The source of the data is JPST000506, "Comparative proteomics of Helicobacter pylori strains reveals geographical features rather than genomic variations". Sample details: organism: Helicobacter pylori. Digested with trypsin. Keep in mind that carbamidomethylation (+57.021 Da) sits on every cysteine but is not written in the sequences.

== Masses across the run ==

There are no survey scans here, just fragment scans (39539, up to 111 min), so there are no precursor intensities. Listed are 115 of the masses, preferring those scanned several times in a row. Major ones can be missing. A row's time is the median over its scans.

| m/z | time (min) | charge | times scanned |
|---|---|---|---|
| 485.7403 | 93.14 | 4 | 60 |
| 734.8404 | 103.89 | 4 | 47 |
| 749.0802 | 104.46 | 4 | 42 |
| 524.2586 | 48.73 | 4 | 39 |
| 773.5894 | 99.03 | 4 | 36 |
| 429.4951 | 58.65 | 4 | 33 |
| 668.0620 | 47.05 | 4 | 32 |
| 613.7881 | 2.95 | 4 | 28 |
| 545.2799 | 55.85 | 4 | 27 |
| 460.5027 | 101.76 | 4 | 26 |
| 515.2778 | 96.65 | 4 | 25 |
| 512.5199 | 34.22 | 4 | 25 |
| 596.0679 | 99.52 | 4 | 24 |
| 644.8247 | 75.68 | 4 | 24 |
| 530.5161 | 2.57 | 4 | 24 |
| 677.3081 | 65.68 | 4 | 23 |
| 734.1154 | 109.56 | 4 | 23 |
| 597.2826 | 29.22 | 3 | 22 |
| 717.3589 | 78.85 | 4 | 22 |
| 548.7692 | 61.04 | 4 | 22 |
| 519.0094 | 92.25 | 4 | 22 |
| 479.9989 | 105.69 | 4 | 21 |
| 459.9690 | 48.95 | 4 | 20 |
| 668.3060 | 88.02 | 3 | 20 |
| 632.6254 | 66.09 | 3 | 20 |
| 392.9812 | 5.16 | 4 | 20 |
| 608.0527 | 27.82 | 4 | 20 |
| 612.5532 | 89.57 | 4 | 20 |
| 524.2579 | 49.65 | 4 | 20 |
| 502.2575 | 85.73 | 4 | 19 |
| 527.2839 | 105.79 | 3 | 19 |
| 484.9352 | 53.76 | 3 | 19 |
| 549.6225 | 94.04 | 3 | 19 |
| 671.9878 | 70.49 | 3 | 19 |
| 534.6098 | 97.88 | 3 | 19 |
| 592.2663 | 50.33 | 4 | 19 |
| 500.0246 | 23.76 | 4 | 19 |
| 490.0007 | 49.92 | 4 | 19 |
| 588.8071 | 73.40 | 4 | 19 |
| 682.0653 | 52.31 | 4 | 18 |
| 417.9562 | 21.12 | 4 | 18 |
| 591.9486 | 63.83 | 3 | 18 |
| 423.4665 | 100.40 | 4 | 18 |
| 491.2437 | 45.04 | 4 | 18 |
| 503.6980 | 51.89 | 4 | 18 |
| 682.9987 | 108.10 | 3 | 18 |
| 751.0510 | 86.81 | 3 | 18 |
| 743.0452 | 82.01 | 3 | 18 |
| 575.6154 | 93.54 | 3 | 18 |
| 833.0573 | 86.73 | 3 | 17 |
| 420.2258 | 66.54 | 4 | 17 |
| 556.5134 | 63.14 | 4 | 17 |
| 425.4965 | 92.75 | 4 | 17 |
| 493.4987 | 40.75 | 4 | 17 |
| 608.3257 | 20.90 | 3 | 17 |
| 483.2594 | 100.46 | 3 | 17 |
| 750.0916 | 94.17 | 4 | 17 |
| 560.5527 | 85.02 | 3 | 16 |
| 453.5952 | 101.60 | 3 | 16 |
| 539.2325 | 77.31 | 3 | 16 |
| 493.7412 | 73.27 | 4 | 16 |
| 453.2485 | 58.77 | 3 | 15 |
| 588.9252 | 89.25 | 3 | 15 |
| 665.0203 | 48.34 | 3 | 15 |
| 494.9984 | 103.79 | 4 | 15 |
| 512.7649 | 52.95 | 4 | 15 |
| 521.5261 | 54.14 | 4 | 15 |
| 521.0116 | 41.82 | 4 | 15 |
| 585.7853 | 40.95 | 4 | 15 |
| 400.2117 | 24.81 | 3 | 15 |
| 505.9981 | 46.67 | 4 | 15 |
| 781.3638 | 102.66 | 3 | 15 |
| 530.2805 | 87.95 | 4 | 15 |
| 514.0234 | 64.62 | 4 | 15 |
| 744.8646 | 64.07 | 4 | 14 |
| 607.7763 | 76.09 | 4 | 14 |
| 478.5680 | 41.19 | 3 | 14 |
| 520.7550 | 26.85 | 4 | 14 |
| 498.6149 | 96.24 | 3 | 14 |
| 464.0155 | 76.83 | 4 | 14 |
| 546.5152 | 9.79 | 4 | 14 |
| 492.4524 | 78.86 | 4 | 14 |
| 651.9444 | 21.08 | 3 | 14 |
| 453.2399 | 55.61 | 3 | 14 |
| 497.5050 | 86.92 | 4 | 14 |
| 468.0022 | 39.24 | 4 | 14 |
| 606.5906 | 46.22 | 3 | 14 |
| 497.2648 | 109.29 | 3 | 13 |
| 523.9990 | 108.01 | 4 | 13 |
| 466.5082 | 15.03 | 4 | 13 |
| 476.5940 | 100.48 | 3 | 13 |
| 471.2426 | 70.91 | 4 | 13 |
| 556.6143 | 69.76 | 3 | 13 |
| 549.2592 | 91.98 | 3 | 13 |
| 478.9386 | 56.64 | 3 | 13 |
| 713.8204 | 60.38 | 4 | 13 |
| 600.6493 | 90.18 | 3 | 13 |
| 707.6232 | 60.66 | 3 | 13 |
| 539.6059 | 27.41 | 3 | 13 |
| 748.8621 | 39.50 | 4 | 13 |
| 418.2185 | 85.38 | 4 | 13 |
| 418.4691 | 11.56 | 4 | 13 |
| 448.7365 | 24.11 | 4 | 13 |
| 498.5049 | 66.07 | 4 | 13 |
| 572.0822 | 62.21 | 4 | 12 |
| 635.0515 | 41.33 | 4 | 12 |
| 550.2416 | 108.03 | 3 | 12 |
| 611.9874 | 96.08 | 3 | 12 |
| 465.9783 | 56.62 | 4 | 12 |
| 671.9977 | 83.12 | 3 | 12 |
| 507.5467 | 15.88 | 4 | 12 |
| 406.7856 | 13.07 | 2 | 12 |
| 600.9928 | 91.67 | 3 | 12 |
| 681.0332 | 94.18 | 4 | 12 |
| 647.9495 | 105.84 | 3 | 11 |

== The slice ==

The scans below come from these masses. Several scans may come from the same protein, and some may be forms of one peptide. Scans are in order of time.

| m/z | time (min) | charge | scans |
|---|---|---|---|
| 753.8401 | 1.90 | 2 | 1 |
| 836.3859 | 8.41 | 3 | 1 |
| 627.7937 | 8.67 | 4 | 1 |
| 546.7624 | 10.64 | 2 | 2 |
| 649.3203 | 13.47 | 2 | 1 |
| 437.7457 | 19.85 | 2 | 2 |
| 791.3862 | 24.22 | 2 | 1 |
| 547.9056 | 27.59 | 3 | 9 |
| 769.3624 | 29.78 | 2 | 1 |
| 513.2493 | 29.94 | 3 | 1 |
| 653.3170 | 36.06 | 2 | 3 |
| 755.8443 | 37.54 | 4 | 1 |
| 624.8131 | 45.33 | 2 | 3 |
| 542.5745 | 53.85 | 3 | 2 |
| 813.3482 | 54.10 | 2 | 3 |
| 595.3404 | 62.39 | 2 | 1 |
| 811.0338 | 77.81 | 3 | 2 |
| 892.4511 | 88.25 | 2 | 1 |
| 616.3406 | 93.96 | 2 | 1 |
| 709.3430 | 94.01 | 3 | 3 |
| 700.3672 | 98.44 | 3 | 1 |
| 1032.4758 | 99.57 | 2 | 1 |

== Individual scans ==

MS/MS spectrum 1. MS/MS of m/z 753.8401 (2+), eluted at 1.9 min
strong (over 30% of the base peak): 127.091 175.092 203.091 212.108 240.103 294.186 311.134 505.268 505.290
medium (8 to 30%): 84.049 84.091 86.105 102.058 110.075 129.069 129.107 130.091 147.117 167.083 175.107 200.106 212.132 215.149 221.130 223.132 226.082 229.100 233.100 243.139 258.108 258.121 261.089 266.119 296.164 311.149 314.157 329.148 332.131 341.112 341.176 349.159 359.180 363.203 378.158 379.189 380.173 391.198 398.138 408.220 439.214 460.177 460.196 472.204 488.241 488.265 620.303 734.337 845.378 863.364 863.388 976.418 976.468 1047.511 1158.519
Ions assigned:
505.268 → y4
294.186 → y2
311.134 → internal EQA-H2O
203.091 → b2
175.092 → a2
391.198 → y3-NH3
408.220 → y3
620.303 → y5
488.241 → y4-NH3
1047.511 → y9
102.058 → immonium E
329.148 → internal EQA
332.131 → b3
976.468 → y8
734.337 → y6
845.378 → y7-H2O
472.204 → internal LEND
1158.519 → y10-NH3
130.091 → y1-NH3
863.388 → y7
460.177 → b4
147.117 → y1
Assignment: AMEQALENDPNFK 99%
From: Flagellar hook-associated protein 2 (fliD, P96786)

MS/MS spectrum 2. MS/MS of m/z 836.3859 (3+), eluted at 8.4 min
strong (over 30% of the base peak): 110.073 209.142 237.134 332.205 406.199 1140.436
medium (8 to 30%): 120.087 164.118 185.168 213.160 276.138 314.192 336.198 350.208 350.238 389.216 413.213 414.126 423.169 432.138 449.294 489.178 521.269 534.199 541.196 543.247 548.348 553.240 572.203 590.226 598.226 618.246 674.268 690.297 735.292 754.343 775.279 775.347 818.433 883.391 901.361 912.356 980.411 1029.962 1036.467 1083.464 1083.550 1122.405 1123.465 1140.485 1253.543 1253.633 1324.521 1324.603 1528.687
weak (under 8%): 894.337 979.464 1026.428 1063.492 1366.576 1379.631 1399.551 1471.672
Ions assigned:
209.142 → a2
332.205 → b3-H2O
237.134 → b2
110.073 → immonium H
406.199 → y3
1253.543 → y11
213.160 → internal VI
350.208 → b3
1140.485 → y10
674.268 → y5
449.294 → b4
543.247 → y4
1123.465 → y10-NH3
1324.603 → y12
185.168 → internal VI-CO
548.348 → b5
276.138 → internal GFA
775.347 → y6
1036.467 → b11
1083.464 → y9
1528.687 → y14
389.216 → internal GFAI
980.411 → y19(2+)
1029.962 → y20(2+)
979.464 → b10
1026.428 → y8
1471.672 → y13
Assignment: HVIVVSGDGDGFAIGGNHTMHACR 99%
From: 2-oxoglutarate ferredoxin oxidoreductase subunit beta (korB, A0A024BZG2)

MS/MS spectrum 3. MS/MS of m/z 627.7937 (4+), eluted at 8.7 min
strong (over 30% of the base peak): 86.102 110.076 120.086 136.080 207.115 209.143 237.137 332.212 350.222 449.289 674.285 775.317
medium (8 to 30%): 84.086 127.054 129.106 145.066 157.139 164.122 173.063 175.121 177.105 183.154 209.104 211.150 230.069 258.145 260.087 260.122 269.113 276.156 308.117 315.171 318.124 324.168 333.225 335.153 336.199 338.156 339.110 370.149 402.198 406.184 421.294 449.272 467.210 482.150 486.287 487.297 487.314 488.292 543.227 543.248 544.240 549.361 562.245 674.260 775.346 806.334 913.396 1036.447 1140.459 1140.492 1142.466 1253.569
Ions assigned:
237.137 → b2
110.076 → a1
209.143 → a2
332.212 → b3-H2O
350.222 → b3
449.289 → b4
674.285 → y5
421.294 → a4
406.184 → y3
335.153 → y2
775.346 → y6
175.121 → y1
543.248 → y4
1140.492 → y10
260.087 → internal SGD
562.245 → y10-NH3(2+)
1253.569 → y11
318.124 → y2-NH3
Assignment: HVIVVSGDGDGFAIGGNHTMHACR as its M+1 isotope 85%
From: 2-oxoglutarate ferredoxin oxidoreductase subunit beta (korB, A0A024BZG2)

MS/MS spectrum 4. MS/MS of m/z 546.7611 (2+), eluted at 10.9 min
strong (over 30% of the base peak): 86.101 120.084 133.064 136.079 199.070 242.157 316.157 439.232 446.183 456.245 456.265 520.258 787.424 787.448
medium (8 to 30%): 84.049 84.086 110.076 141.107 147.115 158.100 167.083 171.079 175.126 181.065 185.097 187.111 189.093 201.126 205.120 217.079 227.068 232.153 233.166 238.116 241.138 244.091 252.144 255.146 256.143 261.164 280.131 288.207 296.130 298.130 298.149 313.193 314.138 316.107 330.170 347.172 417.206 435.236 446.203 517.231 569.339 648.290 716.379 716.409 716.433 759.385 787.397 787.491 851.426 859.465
Ions assigned:
133.064 → y1
120.084 → immonium F
316.157 → b3
446.183 → y4
199.070 → b2-H2O
244.091 → y2-H2O
759.385 → y7-H2O
189.093 → a2
217.079 → b2
298.149 → b3-H2O
517.231 → y5
Assignment: ESVFIAPSEN 85%
From: a variant or close relative of Ferredoxin domain-containing integral membrane protein (A0A6F8EHZ4)

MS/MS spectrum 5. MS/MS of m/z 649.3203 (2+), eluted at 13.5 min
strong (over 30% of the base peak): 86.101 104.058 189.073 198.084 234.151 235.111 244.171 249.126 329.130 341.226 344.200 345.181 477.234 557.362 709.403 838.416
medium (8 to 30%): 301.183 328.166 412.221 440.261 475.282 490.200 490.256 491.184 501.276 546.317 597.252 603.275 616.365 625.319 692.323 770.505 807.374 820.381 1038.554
Ions assigned:
189.073 → b2
345.181 → y3-NH3
344.200 → y3-H2O
329.130 → b4-H2O
709.403 → y6
234.151 → y2
477.234 → internal IEYA
838.416 → y7
104.058 → a1
475.282 → y4
1038.554 → y9
546.317 → y5
Assignment: MGASIEYAIQSK 99%
From: 3-phosphoshikimate 1-carboxyvinyltransferase (aroA, A0AAE7P5K7)

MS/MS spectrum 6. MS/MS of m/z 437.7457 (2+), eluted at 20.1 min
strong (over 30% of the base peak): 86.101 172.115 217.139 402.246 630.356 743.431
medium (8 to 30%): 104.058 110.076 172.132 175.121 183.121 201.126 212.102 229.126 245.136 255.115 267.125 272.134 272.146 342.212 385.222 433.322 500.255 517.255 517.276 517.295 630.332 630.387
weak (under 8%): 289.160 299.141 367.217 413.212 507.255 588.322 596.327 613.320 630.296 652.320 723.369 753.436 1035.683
Ions assigned:
217.139 → a2
402.246 → y3
630.356 → y5
743.431 → y6
517.276 → y4
175.121 → y1
272.134 → y2-NH3
245.136 → b2
385.222 → y3-NH3
500.255 → y4-NH3
289.160 → y2
613.320 → y5-NH3
Assignment: MLLDINR 99%
From: Ferredoxin domain-containing integral membrane protein (A0A6F8EHZ4)

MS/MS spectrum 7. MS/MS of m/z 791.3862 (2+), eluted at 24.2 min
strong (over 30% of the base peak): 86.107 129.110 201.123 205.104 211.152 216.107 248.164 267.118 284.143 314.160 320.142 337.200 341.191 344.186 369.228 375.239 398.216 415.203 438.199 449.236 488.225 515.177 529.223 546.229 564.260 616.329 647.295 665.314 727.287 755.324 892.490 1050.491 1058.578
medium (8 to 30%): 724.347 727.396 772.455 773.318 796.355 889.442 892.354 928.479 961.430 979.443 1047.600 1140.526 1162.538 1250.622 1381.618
Ions assigned:
201.123 → b2
449.236 → y4
564.260 → y5
248.164 → y2
344.186 → y3-H2O
314.160 → b3-H2O
438.199 → y8-NH3(2+)
647.295 → y6-H2O
665.314 → y6
1050.491 → y10
1250.622 → y12
961.430 → y9-H2O
979.443 → y9
1381.618 → y13
Assignment: VTMSLASINTN(+0.98)SNTK 85% or VTMSLASINTNSN(+0.98)TK 10%
From: Energy transducer TonB (BIZ48_04430, A0A1Q9J920)

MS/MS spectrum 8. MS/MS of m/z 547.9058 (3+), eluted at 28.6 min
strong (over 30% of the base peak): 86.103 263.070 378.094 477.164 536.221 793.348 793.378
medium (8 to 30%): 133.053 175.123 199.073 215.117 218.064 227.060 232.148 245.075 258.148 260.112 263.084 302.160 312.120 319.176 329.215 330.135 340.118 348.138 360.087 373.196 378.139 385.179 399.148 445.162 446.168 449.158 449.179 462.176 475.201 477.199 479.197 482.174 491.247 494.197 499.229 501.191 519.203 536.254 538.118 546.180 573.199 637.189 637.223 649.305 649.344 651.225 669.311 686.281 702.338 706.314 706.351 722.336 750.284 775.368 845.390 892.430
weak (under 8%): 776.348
Ions assigned:
536.221 → y5
793.348 → y8
378.094 → b3
477.164 → b4
263.070 → b2
706.314 → y7
637.189 → b5
479.197 → y4
649.305 → y6
215.117 → y2-NH3
775.368 → y8-H2O
175.123 → y1
519.203 → y5-NH3
892.430 → y9
199.073 → b2-CH4SO
319.176 → y3
462.176 → y4-NH3
686.281 → b6-CH4SO
260.112 → y5-NH3(2+)
232.148 → y2
258.148 → internal SGI
360.087 → b3-H2O
573.199 → b5-CH4SO
750.284 → b6
776.348 → y8-NH3
Assignment: M(+15.99)DDVCLVSGIGCSGR 99%
From: 2-oxoglutarate ferredoxin oxidoreductase subunit beta (korB, A0A024BZG2)

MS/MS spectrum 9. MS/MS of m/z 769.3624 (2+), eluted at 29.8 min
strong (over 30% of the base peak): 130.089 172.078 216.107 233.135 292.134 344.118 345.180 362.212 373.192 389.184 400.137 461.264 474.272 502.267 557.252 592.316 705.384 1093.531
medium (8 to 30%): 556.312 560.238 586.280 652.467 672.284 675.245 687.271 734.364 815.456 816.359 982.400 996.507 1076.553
Ions assigned:
1093.531 → y9
344.118 → internal GGND
362.212 → y3
502.267 → internal PYQL
373.192 → internal QLM
592.316 → y5
705.384 → y6
345.180 → y3-NH3
130.089 → y1-NH3
461.264 → y4
815.456 → y7-H2O
687.271 → b7-H2O
996.507 → y8
1076.553 → y9-NH3
Assignment: TGGNDPYQLMVNTK 90%
From: Flagellar hook-associated protein 2 (fliD, P96786)

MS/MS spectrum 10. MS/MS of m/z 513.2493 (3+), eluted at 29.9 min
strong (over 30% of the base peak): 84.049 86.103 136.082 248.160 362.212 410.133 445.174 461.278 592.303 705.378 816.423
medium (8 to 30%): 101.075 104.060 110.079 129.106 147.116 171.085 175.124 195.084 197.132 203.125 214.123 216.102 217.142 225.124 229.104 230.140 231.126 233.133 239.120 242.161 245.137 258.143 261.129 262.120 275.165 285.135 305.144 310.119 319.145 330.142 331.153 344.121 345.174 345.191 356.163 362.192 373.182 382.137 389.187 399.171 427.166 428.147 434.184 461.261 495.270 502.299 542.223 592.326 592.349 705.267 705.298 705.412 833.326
Ions assigned:
816.423 → y7-NH3
461.278 → y4
592.303 → y5
362.212 → y3
248.160 → y2
445.174 → b5
231.126 → y2-NH3
330.142 → b4
705.412 → y6
101.075 → immonium Q
147.116 → y1
129.106 → y1-H2O
345.174 → y3-NH3
389.187 → internal PYQ
427.166 → b5-H2O
344.121 → internal GGND
542.223 → b6
216.102 → b3
428.147 → b5-NH3
705.298 → b7
833.326 → b8
Assignment: TGGNDPYQLMVNTK 99%
From: Flagellar hook-associated protein 2 (fliD, P96786)

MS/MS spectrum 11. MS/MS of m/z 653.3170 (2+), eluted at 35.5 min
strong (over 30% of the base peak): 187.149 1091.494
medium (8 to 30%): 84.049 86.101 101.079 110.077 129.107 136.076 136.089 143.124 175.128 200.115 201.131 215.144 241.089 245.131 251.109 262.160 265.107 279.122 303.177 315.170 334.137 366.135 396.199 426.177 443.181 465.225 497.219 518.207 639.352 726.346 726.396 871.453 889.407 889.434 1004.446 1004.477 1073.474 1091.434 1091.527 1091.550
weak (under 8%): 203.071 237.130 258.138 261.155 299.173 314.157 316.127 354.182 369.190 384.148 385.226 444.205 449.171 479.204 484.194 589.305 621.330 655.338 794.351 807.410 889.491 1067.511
Ions assigned:
187.149 → a2
1091.494 → y9
889.434 → y7
245.131 → y2-NH3
262.160 → y2
726.396 → y6
136.076 → immonium Y
215.144 → b2
1073.474 → y9-H2O
639.352 → y5
366.135 → internal SDY
871.453 → y7-H2O
1004.477 → y8
621.330 → y5-H2O
Assignment: TLSDYSTYISR 99%
From: Flagellar hook-associated protein 2 (fliD, P96786)

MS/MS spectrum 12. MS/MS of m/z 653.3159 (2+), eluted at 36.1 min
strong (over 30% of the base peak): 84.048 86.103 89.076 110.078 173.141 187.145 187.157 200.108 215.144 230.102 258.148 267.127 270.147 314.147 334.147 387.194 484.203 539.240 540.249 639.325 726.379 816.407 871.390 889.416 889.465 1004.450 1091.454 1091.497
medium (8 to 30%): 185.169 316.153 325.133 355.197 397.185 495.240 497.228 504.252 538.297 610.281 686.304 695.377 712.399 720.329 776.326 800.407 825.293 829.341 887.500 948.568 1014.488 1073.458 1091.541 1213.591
The same precursor as scan 11. Shared peaks include that scan's b2, y6 and y9.
Ions assigned:
187.145 → a2
726.379 → y6
889.465 → y7
215.144 → b2
1091.497 → y9
639.325 → y5
1004.450 → y8
316.153 → internal LSD
1073.458 → y9-H2O
538.297 → y4
Assignment: TLSDYSTYISR 99%
From: Flagellar hook-associated protein 2 (fliD, P96786)

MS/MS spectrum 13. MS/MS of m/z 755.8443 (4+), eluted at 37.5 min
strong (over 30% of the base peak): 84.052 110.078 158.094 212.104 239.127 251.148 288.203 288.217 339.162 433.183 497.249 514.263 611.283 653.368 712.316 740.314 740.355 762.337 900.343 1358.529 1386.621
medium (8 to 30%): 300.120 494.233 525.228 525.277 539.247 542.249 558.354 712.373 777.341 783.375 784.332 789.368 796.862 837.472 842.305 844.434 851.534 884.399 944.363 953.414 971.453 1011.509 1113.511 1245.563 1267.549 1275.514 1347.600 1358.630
Ions assigned:
288.203 → y2
740.314 → b6
497.249 → b4
900.343 → b7
1386.621 → b11
158.094 → y1-NH3
611.283 → b5
653.368 → y5
740.355 → y12-H2O(2+)
762.337 → b12(2+)
1358.529 → b22-NH3(2+)
525.228 → internal NCLH
1011.509 → y8
1113.511 → b9
Assignment: RNPENECVNCLHCVQVCPTHIDIR 90%
From: Ferredoxin domain-containing integral membrane protein (A0A6F8EHZ4)

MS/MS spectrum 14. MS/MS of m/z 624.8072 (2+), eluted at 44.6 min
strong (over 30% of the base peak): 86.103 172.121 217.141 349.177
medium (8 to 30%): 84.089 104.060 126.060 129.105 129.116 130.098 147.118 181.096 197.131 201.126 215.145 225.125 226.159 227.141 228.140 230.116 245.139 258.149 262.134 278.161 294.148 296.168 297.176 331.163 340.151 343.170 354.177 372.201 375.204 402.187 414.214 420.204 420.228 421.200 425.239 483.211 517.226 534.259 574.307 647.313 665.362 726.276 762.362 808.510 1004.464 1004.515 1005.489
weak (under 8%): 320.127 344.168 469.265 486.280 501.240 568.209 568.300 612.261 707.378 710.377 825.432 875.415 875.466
Ions assigned:
217.141 → a2
349.177 → y3
245.139 → b2
762.362 → y7
147.118 → y1
534.259 → y5
129.105 → y1-H2O
420.204 → y4
647.313 → y6
517.226 → y5-NH3
262.134 → y2
402.187 → y4-H2O
331.163 → y3-H2O
421.200 → y4 isotope
1004.464 → y9
469.265 → b4-H2O
875.466 → y8
Assignment: MIELDINASDK 99%
From: 3-phosphoshikimate 1-carboxyvinyltransferase (aroA, A0AAE7P5K7)

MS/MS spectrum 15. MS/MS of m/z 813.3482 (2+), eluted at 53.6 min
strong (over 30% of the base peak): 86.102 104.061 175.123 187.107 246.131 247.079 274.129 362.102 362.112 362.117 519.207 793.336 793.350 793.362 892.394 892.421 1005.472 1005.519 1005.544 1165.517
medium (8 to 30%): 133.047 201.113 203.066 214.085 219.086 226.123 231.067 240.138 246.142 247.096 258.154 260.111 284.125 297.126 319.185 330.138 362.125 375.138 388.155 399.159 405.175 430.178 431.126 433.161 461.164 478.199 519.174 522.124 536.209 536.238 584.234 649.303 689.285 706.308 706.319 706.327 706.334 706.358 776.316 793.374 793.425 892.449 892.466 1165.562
Relative to scan 8, the neutral mass is about 16.01 Da lighter. Recurring here: scan 8's y1, y3, y6, y7, y8 and y9.
Ions assigned:
362.102 → b3
892.421 → y9
793.362 → y8
247.079 → b2
175.123 → y1
1005.519 → y10
362.112 → internal GCSG
519.207 → y5-NH3
776.316 → y8-NH3
689.285 → y7-NH3
649.303 → y6
536.238 → y5
706.327 → y7
1165.562 → y11
219.086 → a2
461.164 → b4
319.185 → y3
375.138 → internal DVC
Assignment: MDDVCLVSGIGCSGR 99%
From: 2-oxoglutarate ferredoxin oxidoreductase subunit beta (korB, A0A024BZG2)

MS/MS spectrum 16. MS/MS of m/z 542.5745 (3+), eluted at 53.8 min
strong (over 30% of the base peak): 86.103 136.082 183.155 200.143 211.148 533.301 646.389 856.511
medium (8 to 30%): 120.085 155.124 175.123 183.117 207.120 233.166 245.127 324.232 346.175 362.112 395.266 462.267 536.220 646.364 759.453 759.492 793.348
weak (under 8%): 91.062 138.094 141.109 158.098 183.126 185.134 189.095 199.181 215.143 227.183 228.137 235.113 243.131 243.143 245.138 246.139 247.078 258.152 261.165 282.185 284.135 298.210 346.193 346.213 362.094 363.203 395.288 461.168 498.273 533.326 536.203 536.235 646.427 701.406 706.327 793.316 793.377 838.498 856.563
The same neutral mass as scan 15, in a different charge state and at about the same time. Shared peaks include scan 15's b2, b3, b4, y1, y7 and y8.
Ions assigned:
536.220 → y5
175.123 → y1
793.348 → y8
158.098 → y1-NH3
362.094 → b3
706.327 → y7
461.168 → b4
247.078 → b2
Assignment: MDDVCLVSGIGCSGR 90%
From: 2-oxoglutarate ferredoxin oxidoreductase subunit beta (korB, A0A024BZG2)
Apparently also in the isolation window: NLPLIAVTSR [z=2] - b2 228.137, y3 363.203, y4 462.267, y5 533.301, y6 646.389, y8 856.511

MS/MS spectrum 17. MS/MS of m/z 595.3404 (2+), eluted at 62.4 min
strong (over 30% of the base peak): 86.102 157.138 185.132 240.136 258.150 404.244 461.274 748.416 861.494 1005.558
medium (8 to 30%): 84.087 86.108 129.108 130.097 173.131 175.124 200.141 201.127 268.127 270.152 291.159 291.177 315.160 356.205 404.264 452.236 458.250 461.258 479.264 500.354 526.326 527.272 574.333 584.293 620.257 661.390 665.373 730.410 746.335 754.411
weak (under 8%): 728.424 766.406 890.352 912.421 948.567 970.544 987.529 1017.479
Ions assigned:
1005.558 → y11
157.138 → a2
258.150 → internal IGS
461.274 → y5
748.416 → y8
185.132 → b2
404.244 → y4
240.136 → internal IGS-H2O
861.494 → y9
661.390 → y7
291.159 → y3
173.131 → internal SL-CO
201.127 → internal SL
730.410 → y8-H2O
948.567 → y10
987.529 → y11-H2O
Assignment: AIGSLSSLGLGSK 99%
From: Flagellar hook-associated protein 2 (fliD, P96786)

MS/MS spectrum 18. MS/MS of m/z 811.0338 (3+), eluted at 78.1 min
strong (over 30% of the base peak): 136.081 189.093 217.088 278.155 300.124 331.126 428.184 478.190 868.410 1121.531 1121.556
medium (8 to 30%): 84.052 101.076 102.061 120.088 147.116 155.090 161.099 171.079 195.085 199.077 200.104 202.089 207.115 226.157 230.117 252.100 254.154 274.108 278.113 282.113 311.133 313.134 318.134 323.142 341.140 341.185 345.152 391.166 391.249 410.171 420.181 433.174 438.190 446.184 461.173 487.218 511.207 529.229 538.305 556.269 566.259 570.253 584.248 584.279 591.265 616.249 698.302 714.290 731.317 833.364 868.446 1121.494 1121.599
Ions assigned:
1121.556 → y10
331.126 → internal SNE
868.410 → y7
189.093 → b2
300.124 → b3-H2O
478.190 → internal SNEF
428.184 → b5-H2O
278.155 → y2
171.079 → b2-H2O
254.154 → internal PGV
538.305 → y4
616.249 → b7-H2O
529.229 → b6-H2O
147.116 → y1
391.166 → internal NEF
161.099 → a2
274.108 → internal SEG
341.185 → internal PGVS
584.279 → internal PGVSNE
446.184 → b5
230.117 → internal GAT
318.134 → b3
391.249 → y3
Assignment: TSEGATSEAQAYNPGVSNEFLMK 90%
From: Energy transducer TonB (BIZ48_04430, A0A1Q9J920)

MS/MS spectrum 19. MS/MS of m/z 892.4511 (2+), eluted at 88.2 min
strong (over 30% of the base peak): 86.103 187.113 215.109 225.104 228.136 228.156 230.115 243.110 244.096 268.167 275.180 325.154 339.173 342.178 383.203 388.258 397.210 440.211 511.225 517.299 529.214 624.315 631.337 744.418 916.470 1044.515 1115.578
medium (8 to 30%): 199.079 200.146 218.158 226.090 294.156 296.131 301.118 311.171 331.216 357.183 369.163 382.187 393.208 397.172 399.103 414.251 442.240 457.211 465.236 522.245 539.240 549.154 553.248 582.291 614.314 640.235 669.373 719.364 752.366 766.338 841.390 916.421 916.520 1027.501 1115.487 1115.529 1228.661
Ions assigned:
388.258 → y4
215.109 → b2
1115.578 → y11
339.173 → internal INE-H2O
275.180 → y3
517.299 → y5
744.418 → y7
631.337 → y6
916.470 → y9
342.178 → internal VQN
1044.515 → y10
187.113 → a2
457.211 → internal DVQN
301.118 → internal QGD
614.314 → y6-NH3
442.240 → b4
1228.661 → y12
218.158 → y2
539.240 → b5-NH3
1027.501 → y10-NH3
357.183 → internal INE
669.373 → b6
Assignment: VDVQNLAQGDINELGAK 99%
From: Flagellar hook-associated protein 2 (fliD, P96786)

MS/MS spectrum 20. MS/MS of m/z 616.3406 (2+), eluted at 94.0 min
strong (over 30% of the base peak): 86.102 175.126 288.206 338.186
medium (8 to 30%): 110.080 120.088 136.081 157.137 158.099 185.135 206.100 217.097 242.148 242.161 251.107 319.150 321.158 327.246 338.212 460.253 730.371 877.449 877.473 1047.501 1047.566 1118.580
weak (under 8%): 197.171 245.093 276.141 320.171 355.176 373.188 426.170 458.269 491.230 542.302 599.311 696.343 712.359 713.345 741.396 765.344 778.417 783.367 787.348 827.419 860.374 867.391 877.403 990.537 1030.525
Ions assigned:
288.206 → y2
175.126 → y1
185.135 → b2
242.148 → b3
877.449 → y8
730.371 → y7
1118.580 → y11
157.137 → a2
1047.566 → y10
460.253 → y4
990.537 → y9
542.302 → y5-NH3
599.311 → b6-NH3
713.345 → y7-NH3
712.359 → y7-H2O
1030.525 → y10-NH3
Assignment: IAGIFNGVGDIR 99%
From: Flagellar hook-associated protein 2 (fliD, P96786)

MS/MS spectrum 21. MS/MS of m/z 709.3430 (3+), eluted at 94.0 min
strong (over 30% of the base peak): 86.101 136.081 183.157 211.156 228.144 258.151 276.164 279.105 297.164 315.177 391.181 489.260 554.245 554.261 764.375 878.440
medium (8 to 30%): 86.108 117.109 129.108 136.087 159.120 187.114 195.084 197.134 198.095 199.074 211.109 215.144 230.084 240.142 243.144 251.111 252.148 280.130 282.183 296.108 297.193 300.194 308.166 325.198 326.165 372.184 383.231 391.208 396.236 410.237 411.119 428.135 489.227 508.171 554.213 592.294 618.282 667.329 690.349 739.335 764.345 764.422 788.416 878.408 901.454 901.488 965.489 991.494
Ions assigned:
297.164 → b3-H2O
764.375 → y6
258.151 → y2-H2O
554.245 → y4
276.164 → y2
391.181 → y3
315.177 → b3
878.440 → y7
667.329 → y5
489.227 → internal PIYD
211.109 → b2-NH3
300.194 → internal SVL
618.282 → internal PIYDE
901.454 → b8-H2O
396.236 → b4-H2O
508.171 → internal YDND
991.494 → y8
282.183 → internal SVL-H2O
Assignment: VQSVLYDNDTLNPIYDEK 90%
From: Ferredoxin domain-containing integral membrane protein (A0A6F8EHZ4)

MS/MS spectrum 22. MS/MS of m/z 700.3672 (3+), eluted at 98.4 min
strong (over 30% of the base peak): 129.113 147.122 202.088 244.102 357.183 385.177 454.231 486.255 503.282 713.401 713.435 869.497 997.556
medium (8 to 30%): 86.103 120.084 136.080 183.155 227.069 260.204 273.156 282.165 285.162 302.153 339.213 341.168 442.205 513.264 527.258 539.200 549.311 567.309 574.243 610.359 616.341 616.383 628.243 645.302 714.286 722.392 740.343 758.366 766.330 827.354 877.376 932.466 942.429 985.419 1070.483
Ions assigned:
454.231 → internal PIQD
202.088 → b2
713.435 → y6
997.556 → y10
357.183 → internal IQD
486.255 → y4-NH3
869.497 → y8
385.177 → b4-NH3
503.282 → y4
758.366 → b8
260.204 → y2
616.383 → y5
645.302 → b7
273.156 → a3
285.162 → internal VGAG
442.205 → b5-NH3
628.243 → b7-NH3
985.419 → b11-H2O
574.243 → b6
740.343 → b8-H2O
Assignment: SNVTGDALSASVGAGVPIQDIK 90%
From: a variant or close relative of Flagellar hook-associated protein 2 (fliD, P96786)

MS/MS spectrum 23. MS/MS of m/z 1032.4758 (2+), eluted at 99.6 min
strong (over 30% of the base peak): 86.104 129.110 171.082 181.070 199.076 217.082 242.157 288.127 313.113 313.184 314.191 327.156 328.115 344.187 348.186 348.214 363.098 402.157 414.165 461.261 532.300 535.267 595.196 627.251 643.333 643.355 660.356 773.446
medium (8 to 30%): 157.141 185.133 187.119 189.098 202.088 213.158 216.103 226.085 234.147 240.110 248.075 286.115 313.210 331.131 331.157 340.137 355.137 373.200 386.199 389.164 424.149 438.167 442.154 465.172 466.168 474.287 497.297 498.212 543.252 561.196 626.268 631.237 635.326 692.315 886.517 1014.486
Ions assigned:
773.446 → y7
532.300 → y5
461.261 → y4
348.186 → y3
643.333 → y6-NH3
313.113 → b3-H2O
217.082 → b2
313.184 → internal IQA
402.157 → internal NTDA
414.165 → b4-H2O
199.076 → b2-H2O
660.356 → y6
886.517 → y8
331.131 → b3
234.147 → y2
386.199 → internal AINS
331.157 → y3-NH3
635.326 → y12-H2O(2+)
631.237 → b6-NH3
Assignment: ESNTSEENTDAIIQAINSK 99%
From: a variant or close relative of Flagellar hook-associated protein 2 (fliD, P96786)

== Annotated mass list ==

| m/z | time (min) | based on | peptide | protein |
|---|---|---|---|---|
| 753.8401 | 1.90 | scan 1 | AMEQALENDPNFK | fliD |
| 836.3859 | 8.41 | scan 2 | HVIVVSGDGDGFAIGGNHTMHACR | korB |
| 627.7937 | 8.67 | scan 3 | HVIVVSGDGDGFAIGGNHTMHACR as its M+1 isotope | korB |
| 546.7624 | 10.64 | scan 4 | ESVFIAPSEN | a variant or close relative of Ferredoxin domain-containing integral membrane protein (A0A6F8EHZ4) |
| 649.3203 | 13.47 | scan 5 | MGASIEYAIQSK | aroA |
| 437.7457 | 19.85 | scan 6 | MLLDINR | Ferredoxin domain-containing integral membrane protein (A0A6F8EHZ4) |
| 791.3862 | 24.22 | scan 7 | VTMSLASINTN(+0.98)SNTK (site uncertain) | Energy transducer TonB (A0A1Q9J920) |
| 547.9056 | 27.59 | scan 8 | M(+15.99)DDVCLVSGIGCSGR | korB |
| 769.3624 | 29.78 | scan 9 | TGGNDPYQLMVNTK | fliD |
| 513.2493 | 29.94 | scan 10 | TGGNDPYQLMVNTK | fliD |
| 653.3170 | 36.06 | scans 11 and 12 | TLSDYSTYISR | fliD |
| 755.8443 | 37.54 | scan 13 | RNPENECVNCLHCVQVCPTHIDIR | Ferredoxin domain-containing integral membrane protein (A0A6F8EHZ4) |
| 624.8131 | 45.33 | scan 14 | MIELDINASDK | aroA |
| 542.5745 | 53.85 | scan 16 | MDDVCLVSGIGCSGR | korB |
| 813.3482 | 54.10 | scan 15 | MDDVCLVSGIGCSGR | korB |
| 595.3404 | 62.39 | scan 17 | AIGSLSSLGLGSK | fliD |
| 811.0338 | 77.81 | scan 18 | TSEGATSEAQAYNPGVSNEFLMK | Energy transducer TonB (A0A1Q9J920) |
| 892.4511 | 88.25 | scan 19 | VDVQNLAQGDINELGAK | fliD |
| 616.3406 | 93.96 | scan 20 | IAGIFNGVGDIR | fliD |
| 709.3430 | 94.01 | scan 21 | VQSVLYDNDTLNPIYDEK | Ferredoxin domain-containing integral membrane protein (A0A6F8EHZ4) |
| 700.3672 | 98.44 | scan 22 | SNVTGDALSASVGAGVPIQDIK | a variant or close relative of fliD |
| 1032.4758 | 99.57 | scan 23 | ESNTSEENTDAIIQAINSK | a variant or close relative of fliD |

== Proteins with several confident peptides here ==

- Scans 1, 9, 10, 11, 12, 17, 19, 20, 22 and 23: 8 peptides of Flagellar hook-associated protein 2 (fliD, P96786) or of its close relatives.
- Scans 2, 3, 8, 15 and 16: 2 peptides of 2-oxoglutarate ferredoxin oxidoreductase subunit beta (korB, A0A024BZG2). These scans cover residues 42-56 and 88-111 of its 273 residues.
- Scans 4, 6, 13 and 21: 4 peptides of Ferredoxin domain-containing integral membrane protein (A0A6F8EHZ4) or of its close relatives.
- Scans 5 and 14: 2 peptides of 3-phosphoshikimate 1-carboxyvinyltransferase (aroA, A0AAE7P5K7). These scans cover residues 1-11 and 262-273 of its 429 residues.
- Scans 7 and 18: 2 peptides of Energy transducer TonB (BIZ48_04430, A0A1Q9J920). These scans cover residues 51-65 and 179-201 of its 286 residues.